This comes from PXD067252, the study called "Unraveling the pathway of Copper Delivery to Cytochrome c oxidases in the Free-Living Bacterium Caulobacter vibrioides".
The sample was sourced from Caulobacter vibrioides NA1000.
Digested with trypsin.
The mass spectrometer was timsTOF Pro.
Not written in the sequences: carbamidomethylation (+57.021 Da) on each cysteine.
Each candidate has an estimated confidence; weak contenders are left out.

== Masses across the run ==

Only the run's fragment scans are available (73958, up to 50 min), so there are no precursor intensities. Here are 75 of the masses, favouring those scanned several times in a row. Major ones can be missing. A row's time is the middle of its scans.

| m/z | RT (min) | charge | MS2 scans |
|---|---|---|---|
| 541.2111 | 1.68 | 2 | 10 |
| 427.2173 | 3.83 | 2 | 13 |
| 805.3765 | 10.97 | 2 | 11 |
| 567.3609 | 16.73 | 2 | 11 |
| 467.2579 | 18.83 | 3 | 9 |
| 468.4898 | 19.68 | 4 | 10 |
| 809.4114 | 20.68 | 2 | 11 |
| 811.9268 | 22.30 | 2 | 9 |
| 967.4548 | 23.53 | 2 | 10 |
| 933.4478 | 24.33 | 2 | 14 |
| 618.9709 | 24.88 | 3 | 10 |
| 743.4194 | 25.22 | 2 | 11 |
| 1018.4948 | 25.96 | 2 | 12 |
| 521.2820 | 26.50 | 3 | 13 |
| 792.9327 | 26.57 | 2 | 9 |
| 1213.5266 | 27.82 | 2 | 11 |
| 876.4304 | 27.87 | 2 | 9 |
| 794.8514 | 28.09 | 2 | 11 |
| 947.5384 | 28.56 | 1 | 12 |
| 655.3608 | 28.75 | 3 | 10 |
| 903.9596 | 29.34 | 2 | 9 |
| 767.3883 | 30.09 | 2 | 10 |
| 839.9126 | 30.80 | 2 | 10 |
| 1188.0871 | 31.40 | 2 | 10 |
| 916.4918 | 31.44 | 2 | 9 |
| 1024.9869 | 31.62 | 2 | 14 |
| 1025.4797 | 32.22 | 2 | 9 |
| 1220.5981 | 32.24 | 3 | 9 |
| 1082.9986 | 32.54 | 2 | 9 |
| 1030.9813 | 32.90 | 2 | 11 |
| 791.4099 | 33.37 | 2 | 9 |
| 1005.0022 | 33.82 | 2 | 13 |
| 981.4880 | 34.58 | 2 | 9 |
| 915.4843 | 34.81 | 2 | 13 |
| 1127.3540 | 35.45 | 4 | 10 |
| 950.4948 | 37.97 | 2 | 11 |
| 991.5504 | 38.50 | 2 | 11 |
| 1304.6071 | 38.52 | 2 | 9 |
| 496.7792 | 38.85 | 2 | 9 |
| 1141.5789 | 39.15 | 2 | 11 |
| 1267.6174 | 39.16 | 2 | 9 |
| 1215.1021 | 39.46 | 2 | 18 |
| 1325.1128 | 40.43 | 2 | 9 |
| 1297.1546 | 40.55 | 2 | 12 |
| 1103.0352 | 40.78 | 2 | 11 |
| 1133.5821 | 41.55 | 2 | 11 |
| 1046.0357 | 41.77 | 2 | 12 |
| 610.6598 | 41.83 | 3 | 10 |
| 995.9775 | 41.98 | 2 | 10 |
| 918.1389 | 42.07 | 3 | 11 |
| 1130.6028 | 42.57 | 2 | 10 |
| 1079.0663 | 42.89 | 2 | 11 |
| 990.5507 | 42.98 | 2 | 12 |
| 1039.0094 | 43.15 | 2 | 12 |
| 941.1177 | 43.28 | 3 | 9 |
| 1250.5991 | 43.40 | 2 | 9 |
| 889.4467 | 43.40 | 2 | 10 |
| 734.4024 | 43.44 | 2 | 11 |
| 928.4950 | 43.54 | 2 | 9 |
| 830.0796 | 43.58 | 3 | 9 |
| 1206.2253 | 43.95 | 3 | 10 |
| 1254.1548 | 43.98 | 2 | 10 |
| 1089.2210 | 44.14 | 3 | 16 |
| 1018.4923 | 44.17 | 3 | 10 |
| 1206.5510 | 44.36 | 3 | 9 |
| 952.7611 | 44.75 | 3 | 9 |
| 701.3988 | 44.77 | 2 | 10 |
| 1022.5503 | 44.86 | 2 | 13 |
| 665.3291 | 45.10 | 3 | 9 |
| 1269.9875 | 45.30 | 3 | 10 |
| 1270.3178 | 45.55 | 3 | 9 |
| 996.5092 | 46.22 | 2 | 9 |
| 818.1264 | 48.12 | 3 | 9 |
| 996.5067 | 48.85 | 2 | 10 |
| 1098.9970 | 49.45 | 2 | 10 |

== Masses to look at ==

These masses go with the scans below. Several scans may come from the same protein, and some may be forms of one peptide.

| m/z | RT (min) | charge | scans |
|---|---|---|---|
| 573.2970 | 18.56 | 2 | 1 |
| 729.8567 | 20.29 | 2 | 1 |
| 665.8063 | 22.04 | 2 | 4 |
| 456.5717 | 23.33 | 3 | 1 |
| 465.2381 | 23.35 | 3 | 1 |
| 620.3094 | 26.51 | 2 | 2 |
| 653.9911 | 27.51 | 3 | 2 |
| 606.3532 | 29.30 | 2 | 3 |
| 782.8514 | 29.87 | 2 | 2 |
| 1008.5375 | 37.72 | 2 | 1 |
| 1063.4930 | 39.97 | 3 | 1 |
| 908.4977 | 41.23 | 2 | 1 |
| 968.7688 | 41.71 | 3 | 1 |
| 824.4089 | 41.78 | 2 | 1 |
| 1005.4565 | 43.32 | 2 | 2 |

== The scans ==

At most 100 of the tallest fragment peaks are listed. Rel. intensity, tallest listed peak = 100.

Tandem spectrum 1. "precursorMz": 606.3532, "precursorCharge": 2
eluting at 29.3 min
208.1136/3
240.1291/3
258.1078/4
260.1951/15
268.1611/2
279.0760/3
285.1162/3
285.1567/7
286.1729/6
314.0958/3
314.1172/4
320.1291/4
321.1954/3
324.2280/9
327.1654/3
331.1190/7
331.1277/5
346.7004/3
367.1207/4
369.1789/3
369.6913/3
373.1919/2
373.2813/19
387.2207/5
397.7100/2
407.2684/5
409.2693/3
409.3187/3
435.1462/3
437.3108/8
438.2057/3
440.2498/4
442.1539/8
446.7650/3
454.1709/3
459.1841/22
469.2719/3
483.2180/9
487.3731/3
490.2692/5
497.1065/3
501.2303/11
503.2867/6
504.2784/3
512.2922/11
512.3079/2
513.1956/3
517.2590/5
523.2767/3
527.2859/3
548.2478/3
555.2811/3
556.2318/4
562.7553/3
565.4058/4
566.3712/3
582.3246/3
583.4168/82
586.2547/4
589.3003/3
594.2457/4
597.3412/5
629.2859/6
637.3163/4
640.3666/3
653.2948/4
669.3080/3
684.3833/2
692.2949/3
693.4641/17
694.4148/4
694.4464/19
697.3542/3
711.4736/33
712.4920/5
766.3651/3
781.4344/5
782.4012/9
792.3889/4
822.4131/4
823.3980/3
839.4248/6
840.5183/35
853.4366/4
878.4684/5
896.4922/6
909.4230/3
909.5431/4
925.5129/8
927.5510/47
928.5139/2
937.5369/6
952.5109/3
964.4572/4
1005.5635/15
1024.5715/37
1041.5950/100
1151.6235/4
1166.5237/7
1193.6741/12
Fragment annotation: 260.1951 y2 +IK | 373.2813 y3 +I | 583.4168 y5 +PI | 711.4736 y6 +Q | 840.5183 y7 +E | 927.5510 y8 +S | 1041.5950 y9 +N | 285.1567 b3 +AVN | 501.2303 b5 +SE | 629.2859 b6 +Q | 839.4248 b8 +PI | 952.5109 b9 +I | 694.4464 y6-17 | 909.5431 y8-18 | 1024.5715 y9-17 | 512.2922 y9-18^2 | 483.2180 b5-18 | 597.3412 precursor-18^2 | 258.1078 int EQ | 324.2280 int PII | 437.3108 int PIII | 459.1841 int NSEQ
Candidate: AVNSEQPIIIK (prob. 0.99)

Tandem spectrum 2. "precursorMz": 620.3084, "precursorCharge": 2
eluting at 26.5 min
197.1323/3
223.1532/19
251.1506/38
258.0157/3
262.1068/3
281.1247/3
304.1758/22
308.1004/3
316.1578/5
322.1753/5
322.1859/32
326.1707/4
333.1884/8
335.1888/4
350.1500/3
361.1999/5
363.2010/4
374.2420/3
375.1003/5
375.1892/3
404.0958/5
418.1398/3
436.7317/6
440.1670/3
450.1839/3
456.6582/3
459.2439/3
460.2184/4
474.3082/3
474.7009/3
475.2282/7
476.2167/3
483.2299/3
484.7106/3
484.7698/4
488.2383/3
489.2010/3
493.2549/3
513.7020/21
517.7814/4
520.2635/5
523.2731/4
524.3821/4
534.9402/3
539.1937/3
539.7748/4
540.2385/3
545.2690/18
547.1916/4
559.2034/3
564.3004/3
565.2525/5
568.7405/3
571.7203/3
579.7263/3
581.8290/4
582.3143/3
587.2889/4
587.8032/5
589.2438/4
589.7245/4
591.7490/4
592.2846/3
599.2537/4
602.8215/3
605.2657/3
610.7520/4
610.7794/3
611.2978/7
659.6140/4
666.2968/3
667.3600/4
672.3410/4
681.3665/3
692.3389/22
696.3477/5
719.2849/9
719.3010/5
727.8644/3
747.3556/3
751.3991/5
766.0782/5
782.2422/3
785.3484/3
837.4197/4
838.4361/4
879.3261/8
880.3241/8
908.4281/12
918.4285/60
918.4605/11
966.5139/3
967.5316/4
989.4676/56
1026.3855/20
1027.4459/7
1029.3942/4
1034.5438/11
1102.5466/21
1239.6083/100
Fragment annotation: 333.1884 y3 +TGR | 545.2690 y5 +PD | 692.3389 y6 +F | 918.4285 y8 +PE | 989.4676 y9 +A | 1102.5466 y10 +L | 251.1506 b2 +HL | 322.1859 b3 +A | 316.1578 y3-17 | 304.1758 b3-18 | 223.1532 a2 | 611.2978 precursor-18^2 | 1239.6083 precursor | 489.2010 int EFPD
Candidate: HLAPEFPDTGR (prob. 0.99)

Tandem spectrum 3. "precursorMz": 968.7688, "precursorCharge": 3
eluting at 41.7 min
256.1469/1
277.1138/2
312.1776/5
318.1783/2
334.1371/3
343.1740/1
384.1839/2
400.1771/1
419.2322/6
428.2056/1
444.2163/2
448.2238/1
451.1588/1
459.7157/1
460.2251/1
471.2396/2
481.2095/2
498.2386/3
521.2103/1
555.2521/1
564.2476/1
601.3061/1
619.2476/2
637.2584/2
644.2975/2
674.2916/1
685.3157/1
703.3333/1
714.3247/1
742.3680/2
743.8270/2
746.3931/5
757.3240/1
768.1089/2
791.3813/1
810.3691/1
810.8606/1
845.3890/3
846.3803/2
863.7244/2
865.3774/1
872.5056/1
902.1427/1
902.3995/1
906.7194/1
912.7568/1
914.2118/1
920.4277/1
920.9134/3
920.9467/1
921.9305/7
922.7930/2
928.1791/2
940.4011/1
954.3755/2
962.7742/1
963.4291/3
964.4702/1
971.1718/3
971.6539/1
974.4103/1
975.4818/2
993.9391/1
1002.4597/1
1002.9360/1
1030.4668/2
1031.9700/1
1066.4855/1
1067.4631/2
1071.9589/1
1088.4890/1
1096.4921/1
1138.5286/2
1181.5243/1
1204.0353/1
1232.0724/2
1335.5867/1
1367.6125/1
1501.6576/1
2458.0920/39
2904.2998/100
Fragment annotation: 312.1776 y2 +HR | 498.2386 y4 +AD | 975.4818 y9 | 1138.5286 y10 +Y | 920.4277 y17^2 | 1030.4668 y19^2 +GY | 2458.0920 y22 +PWD | 1367.6125 y24^2 +FE | 318.1783 b3 +IGF | 845.3890 b7 | 902.3995 b8 +G | 481.2095 y4-17 | 685.3157 y12-17^2 | 1501.6576 b14-17 | 962.7742 precursor-18^3 | 2904.2998 precursor | 334.1371 int GFE | 555.2521 int PNGGQT | 619.2476 int PWDGY
Candidate: IGFEPWDGYPNGGQTFYGSSFVADHR (prob. 0.90)

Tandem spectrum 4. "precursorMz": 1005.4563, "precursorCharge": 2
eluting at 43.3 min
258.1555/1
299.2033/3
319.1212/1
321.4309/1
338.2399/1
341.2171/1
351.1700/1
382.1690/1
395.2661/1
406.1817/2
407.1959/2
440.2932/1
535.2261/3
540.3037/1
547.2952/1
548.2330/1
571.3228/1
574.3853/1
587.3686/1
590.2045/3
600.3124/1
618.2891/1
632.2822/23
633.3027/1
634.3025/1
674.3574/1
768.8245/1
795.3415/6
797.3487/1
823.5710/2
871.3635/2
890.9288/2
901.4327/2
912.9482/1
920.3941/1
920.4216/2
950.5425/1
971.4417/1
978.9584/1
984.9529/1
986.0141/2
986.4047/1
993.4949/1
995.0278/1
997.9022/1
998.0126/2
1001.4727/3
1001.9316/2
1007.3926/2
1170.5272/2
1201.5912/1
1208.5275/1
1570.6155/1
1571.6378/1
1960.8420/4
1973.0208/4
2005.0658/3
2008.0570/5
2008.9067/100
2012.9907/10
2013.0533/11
Fragment annotation: 406.1817 y3 +CAR | 535.2261 y4 +E | 632.2822 y5 +P | 795.3415 y6 +Y | 1570.6155 y11 | 920.3941 y14^2 +VGI | 440.2932 b5 | 600.3124 b6 +C | 901.4327 b8 +WD
Candidate: IGVGICWDQWYPECAR (prob. 0.99)

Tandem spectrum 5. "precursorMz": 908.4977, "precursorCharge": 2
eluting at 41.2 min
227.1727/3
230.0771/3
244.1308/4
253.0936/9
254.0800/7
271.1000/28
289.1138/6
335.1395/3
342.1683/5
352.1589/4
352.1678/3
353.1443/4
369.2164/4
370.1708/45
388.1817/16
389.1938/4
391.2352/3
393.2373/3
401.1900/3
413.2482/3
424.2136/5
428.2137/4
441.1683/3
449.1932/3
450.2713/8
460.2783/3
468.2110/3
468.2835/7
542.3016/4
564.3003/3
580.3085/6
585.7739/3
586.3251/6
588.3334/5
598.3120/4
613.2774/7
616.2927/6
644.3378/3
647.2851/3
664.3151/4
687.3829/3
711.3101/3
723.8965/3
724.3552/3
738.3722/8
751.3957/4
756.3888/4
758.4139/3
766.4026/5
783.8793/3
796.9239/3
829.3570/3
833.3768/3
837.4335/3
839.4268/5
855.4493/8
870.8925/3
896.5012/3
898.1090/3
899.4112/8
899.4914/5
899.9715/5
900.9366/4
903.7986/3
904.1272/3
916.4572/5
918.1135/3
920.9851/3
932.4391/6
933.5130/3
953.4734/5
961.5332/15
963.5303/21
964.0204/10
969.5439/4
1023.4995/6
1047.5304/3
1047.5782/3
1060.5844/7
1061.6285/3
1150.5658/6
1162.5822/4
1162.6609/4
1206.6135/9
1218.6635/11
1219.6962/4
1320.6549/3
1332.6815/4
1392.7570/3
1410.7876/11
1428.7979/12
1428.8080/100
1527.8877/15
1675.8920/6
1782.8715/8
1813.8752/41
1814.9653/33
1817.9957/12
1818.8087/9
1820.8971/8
Fragment annotation: 460.2783 y4 | 588.3334 y5 +Q | 751.3957 y6 +Y | 961.5332 y8 +PI | 1060.5844 y9 +V | 1218.6635 y11 +GT | 1428.8080 y13 +PI | 1527.8877 y14 +V | 289.1138 b3 +NSS | 388.1817 b4 +V | 598.3120 b6 +PI | 756.3888 b8 +GT | 855.4493 b9 +V | 1410.7876 y13-18 | 271.1000 b3-18 | 370.1708 b4-18 | 468.2110 b5-17 | 580.3085 b6-18 | 738.3722 b8-18 | 837.4335 b9-18 | 1047.5782 b11-18 | 899.4914 precursor-18^2 | 899.9715 precursor-17^2 | 468.2835 int PIGTV
Candidate: NSSVPIGTVPIYQALEK (prob. 0.99)

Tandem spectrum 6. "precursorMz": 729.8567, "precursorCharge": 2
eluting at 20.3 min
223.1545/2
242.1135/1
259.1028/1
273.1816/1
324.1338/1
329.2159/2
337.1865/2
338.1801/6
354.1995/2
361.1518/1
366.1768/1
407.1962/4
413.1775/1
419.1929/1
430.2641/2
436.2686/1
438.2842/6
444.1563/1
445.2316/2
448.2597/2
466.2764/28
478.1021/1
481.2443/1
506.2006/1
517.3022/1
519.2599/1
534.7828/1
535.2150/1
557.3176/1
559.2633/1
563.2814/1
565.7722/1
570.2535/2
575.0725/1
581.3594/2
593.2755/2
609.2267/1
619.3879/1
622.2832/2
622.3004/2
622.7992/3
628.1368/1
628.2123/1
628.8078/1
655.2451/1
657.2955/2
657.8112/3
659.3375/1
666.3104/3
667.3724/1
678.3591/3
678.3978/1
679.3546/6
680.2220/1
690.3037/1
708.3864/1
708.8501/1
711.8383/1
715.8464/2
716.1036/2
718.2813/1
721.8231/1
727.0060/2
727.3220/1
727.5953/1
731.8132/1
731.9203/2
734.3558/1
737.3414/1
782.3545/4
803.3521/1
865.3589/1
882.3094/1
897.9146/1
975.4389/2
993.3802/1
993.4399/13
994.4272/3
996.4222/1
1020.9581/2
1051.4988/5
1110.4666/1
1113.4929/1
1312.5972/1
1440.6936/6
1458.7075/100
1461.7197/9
Fragment annotation: 407.1962 y3 +MEK | 570.2535 y4 +Y | 993.4399 y9 | 622.3004 y11^2 +HI | 466.2764 b4 | 678.3591 b6 +PD | 445.2316 b9^2 +GPG | 1312.5972 b12 +YME | 975.4389 y9-18 | 657.2955 y12-17^2 | 448.2597 b4-18 | 438.2842 a4 | 1458.7075 precursor | 338.1801 int SHI | 622.7992 y11^2 13C
Candidate: KSHIPDGPGYMEK (prob. 0.99)

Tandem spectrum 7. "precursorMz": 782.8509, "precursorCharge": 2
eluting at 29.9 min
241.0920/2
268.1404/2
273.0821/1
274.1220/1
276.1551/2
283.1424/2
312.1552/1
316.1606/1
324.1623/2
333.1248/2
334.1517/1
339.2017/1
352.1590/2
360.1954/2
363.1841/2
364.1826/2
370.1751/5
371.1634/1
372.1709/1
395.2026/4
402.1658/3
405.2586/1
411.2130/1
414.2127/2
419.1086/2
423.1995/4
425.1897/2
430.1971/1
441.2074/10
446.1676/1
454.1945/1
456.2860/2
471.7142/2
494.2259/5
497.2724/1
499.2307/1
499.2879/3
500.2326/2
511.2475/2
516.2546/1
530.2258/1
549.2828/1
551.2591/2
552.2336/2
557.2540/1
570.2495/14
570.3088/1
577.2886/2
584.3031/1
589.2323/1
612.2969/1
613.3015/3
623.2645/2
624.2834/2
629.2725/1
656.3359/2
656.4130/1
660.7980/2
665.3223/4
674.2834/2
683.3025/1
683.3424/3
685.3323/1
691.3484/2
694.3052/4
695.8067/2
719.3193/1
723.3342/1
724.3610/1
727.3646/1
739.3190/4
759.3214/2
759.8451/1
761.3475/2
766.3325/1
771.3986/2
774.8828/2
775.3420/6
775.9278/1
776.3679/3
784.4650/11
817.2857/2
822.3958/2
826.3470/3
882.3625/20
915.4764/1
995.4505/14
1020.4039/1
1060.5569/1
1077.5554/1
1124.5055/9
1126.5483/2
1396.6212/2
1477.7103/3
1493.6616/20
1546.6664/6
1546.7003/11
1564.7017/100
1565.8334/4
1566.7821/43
Fragment annotation: 276.1551 y2 +EK | 363.1841 y3 +S | 494.2259 y4 +M | 623.2645 y5 +E | 694.3052 y6 +A | 882.3625 y8 +GM | 995.4505 y9 +L | 1124.5055 y10 +E | 1396.6212 y13 +NSA | 1493.6616 y14 +P | 283.1424 b3 +APN | 370.1751 b4 +S | 441.2074 b5 +A | 570.2495 b6 +E | 683.3424 b7 +L | 352.1590 b4-18 | 423.1995 b5-18 | 552.2336 b6-18 | 665.3223 b7-18 | 723.3342 b8-17 | 1564.7017 precursor | 612.2969 int PNSAEL
Candidate: APNSAELGMAEMSEK (prob. 0.99)

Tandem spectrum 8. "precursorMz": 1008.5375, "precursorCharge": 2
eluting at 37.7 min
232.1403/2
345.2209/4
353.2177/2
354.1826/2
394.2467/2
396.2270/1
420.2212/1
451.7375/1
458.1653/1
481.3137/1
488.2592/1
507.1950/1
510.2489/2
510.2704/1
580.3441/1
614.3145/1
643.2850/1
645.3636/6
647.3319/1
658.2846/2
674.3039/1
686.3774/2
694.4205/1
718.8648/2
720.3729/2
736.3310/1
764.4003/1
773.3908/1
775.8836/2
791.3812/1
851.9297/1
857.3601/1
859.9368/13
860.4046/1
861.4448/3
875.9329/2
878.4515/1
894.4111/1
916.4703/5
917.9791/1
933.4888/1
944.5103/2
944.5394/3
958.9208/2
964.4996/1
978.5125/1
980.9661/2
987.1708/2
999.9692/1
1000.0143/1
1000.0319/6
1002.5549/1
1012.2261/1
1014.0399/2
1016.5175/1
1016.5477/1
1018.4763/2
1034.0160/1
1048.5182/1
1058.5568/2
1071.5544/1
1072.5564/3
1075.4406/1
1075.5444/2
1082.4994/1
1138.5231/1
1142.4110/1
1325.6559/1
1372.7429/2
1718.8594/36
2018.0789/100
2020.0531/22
Fragment annotation: 232.1403 y2 +GR | 345.2209 y3 +I | 773.3908 y7 | 1072.5564 y10 +GEL | 718.8648 y13^2 +INH | 775.8836 y14^2 +N | 1718.8594 y16 +PA | 859.9368 y16^2 | 916.4703 y17^2 +I | 580.3441 b6 | 944.5394 b9 +INH | 1372.7429 b13 | 964.4996 y18-17^2 | 1000.0319 precursor-17^2
Candidate: AIIPANINHGELEPMAIGR (prob. 0.99)

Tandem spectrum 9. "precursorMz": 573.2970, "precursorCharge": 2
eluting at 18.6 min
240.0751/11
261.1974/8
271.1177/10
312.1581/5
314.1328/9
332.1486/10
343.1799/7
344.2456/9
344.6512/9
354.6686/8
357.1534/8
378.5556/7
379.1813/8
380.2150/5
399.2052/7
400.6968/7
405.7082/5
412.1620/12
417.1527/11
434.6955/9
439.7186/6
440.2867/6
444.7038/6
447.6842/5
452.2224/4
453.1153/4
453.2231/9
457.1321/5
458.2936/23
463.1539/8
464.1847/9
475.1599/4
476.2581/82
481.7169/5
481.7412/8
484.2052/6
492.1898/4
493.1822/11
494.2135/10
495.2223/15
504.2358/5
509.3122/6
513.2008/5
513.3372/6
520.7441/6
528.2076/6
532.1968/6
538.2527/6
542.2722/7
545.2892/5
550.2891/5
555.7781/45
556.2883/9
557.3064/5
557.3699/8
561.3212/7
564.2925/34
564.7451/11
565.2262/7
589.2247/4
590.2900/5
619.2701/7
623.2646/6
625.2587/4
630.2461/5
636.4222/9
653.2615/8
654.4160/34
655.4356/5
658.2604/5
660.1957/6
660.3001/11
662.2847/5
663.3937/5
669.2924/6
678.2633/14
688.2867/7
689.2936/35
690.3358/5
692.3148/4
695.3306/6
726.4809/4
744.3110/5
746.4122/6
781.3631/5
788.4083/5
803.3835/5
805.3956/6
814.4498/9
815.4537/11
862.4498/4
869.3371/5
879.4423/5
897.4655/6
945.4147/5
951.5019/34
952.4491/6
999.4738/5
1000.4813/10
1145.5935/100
Fragment annotation: 458.2936 y4 | 557.3699 y5 +V | 654.4160 y6 +P | 814.4498 y7 +C | 951.5019 y8 +H | 476.2581 y8^2 | 332.1486 b3 +GHH | 589.2247 b5 +CP | 688.2867 b6 +V | 344.6512 b6^2 | 999.4738 b9 +PTL | 440.2867 y4-18 | 314.1328 b3-18 | 434.6955 b8-18^2 | 660.3001 a6 | 564.2925 precursor-18^2 | 494.2135 int HCPV
Candidate: GHHCPVPTLK (prob. 0.99)

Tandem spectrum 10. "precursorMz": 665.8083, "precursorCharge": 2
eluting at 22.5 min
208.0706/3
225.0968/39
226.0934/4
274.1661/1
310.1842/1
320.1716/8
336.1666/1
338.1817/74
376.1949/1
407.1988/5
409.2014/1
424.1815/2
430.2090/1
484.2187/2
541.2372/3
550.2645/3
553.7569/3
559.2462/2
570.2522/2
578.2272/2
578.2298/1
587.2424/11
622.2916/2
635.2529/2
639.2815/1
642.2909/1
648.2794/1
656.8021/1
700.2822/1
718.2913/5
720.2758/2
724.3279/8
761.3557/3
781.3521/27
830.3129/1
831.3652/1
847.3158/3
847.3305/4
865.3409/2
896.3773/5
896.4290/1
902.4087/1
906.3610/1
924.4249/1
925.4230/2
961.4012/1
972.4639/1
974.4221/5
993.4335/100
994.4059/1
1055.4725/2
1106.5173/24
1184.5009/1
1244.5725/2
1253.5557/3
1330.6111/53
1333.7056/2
Compared with scan 6, the neutral mass is about 128.10 Da lighter. The peaks in common include scan 6's y3, y4, y9 and y11^2. Moved by the same mass: scan 6's b4 to 338.1817 (b3 here), b6 to 550.2645 (b5 here), b12 to 1184.5009 (b11 here).
Fragment annotation: 407.1988 y3 +MEK | 570.2522 y4 +Y | 724.3279 y6 +PG | 781.3521 y7 +G | 896.3773 y8 +D | 993.4335 y9 +P | 1106.5173 y10 +I | 553.7569 y10^2 | 622.2916 y11^2 +H | 225.0968 b2 +SH | 338.1817 b3 +I | 550.2645 b5 +PD | 761.3557 b8 +GPG | 924.4249 b9 +Y | 1055.4725 b10 +M | 1184.5009 b11 +E | 320.1716 b3-18 | 310.1842 a3 | 896.4290 a9 | 656.8021 precursor-18^2 | 1330.6111 precursor | 424.1815 int PDGPG | 578.2272 int PGYME | 587.2424 int PDGPGY
Candidate: SHIPDGPGYMEK (prob. 0.99)

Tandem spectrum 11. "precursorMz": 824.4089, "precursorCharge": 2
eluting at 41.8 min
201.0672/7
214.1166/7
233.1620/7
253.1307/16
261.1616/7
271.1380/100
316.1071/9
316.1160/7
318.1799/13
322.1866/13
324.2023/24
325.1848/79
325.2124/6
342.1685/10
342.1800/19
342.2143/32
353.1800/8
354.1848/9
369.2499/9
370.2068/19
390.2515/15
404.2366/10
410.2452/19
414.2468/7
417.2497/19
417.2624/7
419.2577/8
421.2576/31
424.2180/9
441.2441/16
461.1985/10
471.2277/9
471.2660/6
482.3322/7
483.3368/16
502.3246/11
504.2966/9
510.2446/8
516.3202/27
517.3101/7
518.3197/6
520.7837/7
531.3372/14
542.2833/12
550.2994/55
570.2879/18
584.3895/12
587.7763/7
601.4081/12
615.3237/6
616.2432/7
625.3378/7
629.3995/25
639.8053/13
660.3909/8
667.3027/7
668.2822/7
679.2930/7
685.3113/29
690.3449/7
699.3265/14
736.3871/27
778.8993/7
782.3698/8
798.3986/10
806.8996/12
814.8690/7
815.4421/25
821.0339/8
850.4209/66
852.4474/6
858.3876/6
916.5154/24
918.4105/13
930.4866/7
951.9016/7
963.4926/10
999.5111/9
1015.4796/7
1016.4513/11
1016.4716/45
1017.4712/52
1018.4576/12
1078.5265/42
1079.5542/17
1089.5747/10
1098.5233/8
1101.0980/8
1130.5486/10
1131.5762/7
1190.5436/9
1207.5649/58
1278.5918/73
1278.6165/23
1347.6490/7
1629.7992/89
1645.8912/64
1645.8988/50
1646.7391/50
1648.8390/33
Fragment annotation: 322.1866 y2 +FR | 421.2576 y3 +V | 550.2994 y4 +E | 736.3871 y5 +W | 850.4209 y6 +N | 963.4926 y7 +L | 1078.5265 y8 +D | 1207.5649 y9 +E | 1278.6165 y10 +A | 639.8053 y10^2 | 214.1166 b2 +VN | 271.1380 b3 +G | 370.2068 b4 +V | 441.2441 b5 +A | 570.2879 b6 +E | 685.3113 b7 +D | 798.3986 b8 +L | 1098.5233 b10 +NW | 404.2366 y3-17 | 1190.5436 y9-17 | 253.1307 b3-18 | 353.1800 b4-17 | 424.2180 b5-17 | 667.3027 b7-18 | 668.2822 b7-17 | 342.2143 a4
Candidate: VNGVAEDLNWEVFR (prob. 0.99)

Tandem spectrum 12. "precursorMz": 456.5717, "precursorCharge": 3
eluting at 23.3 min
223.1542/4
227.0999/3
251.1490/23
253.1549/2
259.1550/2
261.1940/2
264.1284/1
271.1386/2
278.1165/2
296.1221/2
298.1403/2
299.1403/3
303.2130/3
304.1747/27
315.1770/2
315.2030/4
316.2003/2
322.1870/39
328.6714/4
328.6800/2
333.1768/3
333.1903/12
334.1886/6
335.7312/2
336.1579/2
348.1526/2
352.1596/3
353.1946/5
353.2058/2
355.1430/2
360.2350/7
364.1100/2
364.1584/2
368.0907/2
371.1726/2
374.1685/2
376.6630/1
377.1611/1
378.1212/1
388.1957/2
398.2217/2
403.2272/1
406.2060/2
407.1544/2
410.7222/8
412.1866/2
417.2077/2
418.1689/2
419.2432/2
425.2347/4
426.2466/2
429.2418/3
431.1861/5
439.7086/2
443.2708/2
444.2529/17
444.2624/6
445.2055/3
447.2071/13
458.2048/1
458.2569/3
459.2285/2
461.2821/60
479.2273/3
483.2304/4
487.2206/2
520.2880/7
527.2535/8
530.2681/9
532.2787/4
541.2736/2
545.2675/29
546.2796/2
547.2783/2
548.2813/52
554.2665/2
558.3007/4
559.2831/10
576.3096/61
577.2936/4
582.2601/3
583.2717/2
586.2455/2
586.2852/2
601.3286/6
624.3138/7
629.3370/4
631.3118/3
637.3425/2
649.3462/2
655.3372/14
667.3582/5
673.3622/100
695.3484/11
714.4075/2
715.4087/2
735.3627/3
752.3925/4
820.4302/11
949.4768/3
Compared with scan 2, this peptide measures about 128.09 Da heavier. Shared peaks include that scan's b2 and b3. Moved by the same mass: scan 2's y3 to 461.2821 (y4 here), y5 to 673.3622 (y6 here), y6 to 820.4302 (y7 here).
Fragment annotation: 303.2130 y2 +RK | 360.2350 y3 +G | 461.2821 y4 +T | 576.3096 y5 +D | 673.3622 y6 +P | 820.4302 y7 +F | 410.7222 y7^2 | 949.4768 y8 +E | 559.2831 y10^2 +AP | 251.1490 b2 +HL | 322.1870 b3 +A | 419.2432 b4 +P | 548.2813 b5 +E | 695.3484 b6 +F | 443.2708 y4-18 | 444.2529 y4-17 | 558.3007 y5-18 | 328.6714 y6-17^2 | 304.1747 b3-18 | 530.2681 b5-18 | 223.1542 a2 | 520.2880 a5 | 667.3582 a6 | 298.1403 int APE | 315.1770 int TGR | 374.1685 int PEF | 445.2055 int APEF | 527.2535 int PDTGR
Candidate: HLAPEFPDTGRK (prob. 0.99)

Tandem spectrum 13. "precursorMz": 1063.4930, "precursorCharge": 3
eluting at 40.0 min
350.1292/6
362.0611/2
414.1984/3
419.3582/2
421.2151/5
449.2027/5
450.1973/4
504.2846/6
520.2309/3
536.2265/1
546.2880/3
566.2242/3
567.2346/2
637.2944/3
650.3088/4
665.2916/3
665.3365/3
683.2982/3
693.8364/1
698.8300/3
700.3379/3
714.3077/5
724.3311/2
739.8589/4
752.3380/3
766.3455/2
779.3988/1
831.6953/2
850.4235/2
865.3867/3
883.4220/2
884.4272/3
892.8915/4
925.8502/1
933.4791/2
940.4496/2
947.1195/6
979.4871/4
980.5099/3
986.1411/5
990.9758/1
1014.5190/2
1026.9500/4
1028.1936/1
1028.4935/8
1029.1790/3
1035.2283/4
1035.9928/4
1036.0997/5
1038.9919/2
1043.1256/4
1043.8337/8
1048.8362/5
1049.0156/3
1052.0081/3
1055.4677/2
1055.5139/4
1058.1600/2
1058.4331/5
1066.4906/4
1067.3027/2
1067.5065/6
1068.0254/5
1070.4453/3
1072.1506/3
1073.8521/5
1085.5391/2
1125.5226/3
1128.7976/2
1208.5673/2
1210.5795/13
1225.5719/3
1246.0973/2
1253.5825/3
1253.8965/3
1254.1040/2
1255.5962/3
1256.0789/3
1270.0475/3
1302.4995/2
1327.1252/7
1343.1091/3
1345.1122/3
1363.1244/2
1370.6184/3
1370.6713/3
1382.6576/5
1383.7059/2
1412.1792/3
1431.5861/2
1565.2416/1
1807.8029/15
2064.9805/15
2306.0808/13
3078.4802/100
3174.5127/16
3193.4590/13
Fragment annotation: 504.2846 y4 | 779.3988 y6 +QF | 979.4871 y8 +EA | 1208.5673 y10 +ND | 1807.8029 y17 | 1038.9919 y19^2 +LR | 1067.5065 y20^2 +G | 2306.0808 y22 +GD | 1253.5825 y24^2 +SL | 1327.1252 y25^2 +F | 1370.6184 y26^2 +S | 947.1195 y27^3 +V | 350.1292 b3 +AYD | 449.2027 b4 +V | 536.2265 b5 +S | 683.2982 b6 +F | 883.4220 b8 +SL | 940.4496 b9 +G | 1055.4677 b10 +D | 1225.5719 b12 +GL | 739.8589 b14^2 +RP | 990.9758 b20^2 | 1343.1091 b26^2 | 724.3311 y13-18^2 | 665.2916 b6-18 | 752.3380 b7-18 | 414.1984 int PGSTA
Candidate: AYDVSFSLGDGLRPGSTADANDEAQFSELR (prob. 0.99)

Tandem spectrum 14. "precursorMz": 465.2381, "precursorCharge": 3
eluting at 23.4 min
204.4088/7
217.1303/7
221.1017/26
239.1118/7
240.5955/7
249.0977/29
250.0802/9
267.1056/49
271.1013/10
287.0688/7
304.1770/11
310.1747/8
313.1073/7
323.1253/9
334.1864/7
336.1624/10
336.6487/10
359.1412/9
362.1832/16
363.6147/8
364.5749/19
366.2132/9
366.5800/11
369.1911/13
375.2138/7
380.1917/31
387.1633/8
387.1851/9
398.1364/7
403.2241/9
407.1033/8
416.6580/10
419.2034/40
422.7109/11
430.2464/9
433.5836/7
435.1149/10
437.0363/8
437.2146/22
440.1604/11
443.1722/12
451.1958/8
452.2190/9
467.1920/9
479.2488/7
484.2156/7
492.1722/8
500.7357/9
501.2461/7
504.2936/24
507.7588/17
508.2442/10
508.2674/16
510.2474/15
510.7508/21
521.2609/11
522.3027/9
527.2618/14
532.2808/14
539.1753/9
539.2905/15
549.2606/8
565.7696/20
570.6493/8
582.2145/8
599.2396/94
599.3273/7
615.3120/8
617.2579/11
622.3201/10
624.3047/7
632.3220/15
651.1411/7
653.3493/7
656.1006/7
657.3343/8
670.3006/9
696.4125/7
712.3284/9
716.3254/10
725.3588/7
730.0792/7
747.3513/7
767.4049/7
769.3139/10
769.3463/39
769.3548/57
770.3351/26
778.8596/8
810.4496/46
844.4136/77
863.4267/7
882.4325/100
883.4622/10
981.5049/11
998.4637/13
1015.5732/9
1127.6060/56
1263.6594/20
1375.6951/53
Fragment annotation: 747.3513 y6 | 844.4136 y7 +P | 422.7109 y7^2 | 479.2488 y8^2 +L | 507.7588 y9^2 +G | 1127.6060 y10 +L | 267.1056 b2 +EH | 380.1917 b3 +L | 437.2146 b4 +G | 624.3047 b11^2 | 615.3120 y5-17 | 249.0977 b2-18 | 362.1832 b3-18 | 419.2034 b4-18 | 532.2808 b5-18 | 508.2442 b9-18^2 | 565.7696 b10-18^2 | 239.1118 a2 | 387.1633 int DRD | 484.2156 int PDRD | 599.2396 int PDRDD
Candidate: EHLGLPDRDDVK (prob. 0.99)

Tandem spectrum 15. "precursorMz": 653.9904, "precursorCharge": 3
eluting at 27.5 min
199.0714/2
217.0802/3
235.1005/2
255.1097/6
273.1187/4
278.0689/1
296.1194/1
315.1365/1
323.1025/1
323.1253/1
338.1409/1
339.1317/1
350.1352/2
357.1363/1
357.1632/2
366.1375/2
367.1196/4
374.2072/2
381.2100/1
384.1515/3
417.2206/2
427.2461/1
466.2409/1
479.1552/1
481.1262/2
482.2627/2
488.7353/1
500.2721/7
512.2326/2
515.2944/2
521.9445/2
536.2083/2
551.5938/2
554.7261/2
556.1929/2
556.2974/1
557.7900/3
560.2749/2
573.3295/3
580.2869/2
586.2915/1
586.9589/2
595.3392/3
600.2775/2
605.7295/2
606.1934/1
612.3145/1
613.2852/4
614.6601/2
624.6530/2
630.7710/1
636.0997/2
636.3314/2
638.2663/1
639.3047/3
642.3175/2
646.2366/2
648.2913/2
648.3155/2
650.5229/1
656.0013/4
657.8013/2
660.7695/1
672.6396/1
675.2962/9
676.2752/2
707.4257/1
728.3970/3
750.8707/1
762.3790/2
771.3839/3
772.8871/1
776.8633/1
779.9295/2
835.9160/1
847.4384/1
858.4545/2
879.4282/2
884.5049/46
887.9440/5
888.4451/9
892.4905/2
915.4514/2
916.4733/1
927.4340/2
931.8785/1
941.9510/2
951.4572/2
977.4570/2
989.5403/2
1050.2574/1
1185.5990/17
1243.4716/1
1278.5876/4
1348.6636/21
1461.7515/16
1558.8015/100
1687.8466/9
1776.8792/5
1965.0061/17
Fragment annotation: 573.3295 y5 | 884.5049 y8 +PTL | 500.2721 y9^2 +D | 557.7900 y10^2 +D | 1185.5990 y11 +A | 1348.6636 y12 +Y | 1461.7515 y13 +L | 1558.8015 y14 +P | 1687.8466 y15 +E | 887.9440 y16^2 +S | 273.1187 b3 +ANS | 556.2974 y5-17 | 771.3839 y14-17^2 | 835.9160 y15-17^2 | 879.4282 y16-17^2 | 255.1097 b3-18 | 384.1515 b4-18 | 648.3155 precursor-17^3 | 350.1352 int YAD | 374.2072 int PLY | 560.2749 int PLYAD | 675.2962 int PLYADD | 888.4451 y16^2 13C
Candidate: ANSEPLYADDPTLAGNRR (prob. 0.99)

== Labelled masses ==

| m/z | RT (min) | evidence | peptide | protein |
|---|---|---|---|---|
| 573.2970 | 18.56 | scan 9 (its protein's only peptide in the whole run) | GHHCPVPTLK | SirA/YedF/YeeD family regulatory protein (A0A0H3J1M1) (rests on one peptide) |
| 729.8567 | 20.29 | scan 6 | KSHIPDGPGYMEK | N-carbamoylputrescine amidase (A0A0H3C689) |
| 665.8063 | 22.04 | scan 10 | SHIPDGPGYMEK | N-carbamoylputrescine amidase (A0A0H3C689) |
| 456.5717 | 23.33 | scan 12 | HLAPEFPDTGRK | thiC |
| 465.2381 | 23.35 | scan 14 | EHLGLPDRDDVK | thiC |
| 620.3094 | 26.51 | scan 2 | HLAPEFPDTGR | thiC |
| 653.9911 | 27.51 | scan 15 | ANSEPLYADDPTLAGNRR | Chemotaxis motB protein (A0A0H3C8L1) |
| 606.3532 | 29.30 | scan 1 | AVNSEQPIIIK | Chemotaxis motB protein (A0A0H3C8L1) |
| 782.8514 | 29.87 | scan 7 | APNSAELGMAEMSEK | thiC |
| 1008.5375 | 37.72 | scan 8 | AIIPANINHGELEPMAIGR | thiC |
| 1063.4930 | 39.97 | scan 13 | AYDVSFSLGDGLRPGSTADANDEAQFSELR | thiC |
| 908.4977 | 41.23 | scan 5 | NSSVPIGTVPIYQALEK | thiC |
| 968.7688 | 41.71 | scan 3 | IGFEPWDGYPNGGQTFYGSSFVADHR | N-carbamoylputrescine amidase (A0A0H3C689) |
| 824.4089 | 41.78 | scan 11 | VNGVAEDLNWEVFR | thiC |
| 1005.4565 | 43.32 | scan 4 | IGVGICWDQWYPECAR | N-carbamoylputrescine amidase (A0A0H3C689) |

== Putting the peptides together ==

- Scans 1 and 15: 2 peptides of Chemotaxis motB protein (CCNA_01644, A0A0H3C8L1). These scans cover residues 2-12 and 265-282 of its 298 residues.
- Scans 2, 5, 7, 8, 11, 12, 13 and 14: 8 peptides of Phosphomethylpyrimidine synthase (thiC, B8GX84). These scans cover residues 110-121, 192-210, 266-296, 365-394, 480-491 and 585-599 of its 612 residues.
- Scans 3, 4, 6 and 10: 4 peptides of N-carbamoylputrescine amidase (CCNA_00212, A0A0H3C689). These scans cover residues 117-129, 149-164 and 216-241 of its 292 residues.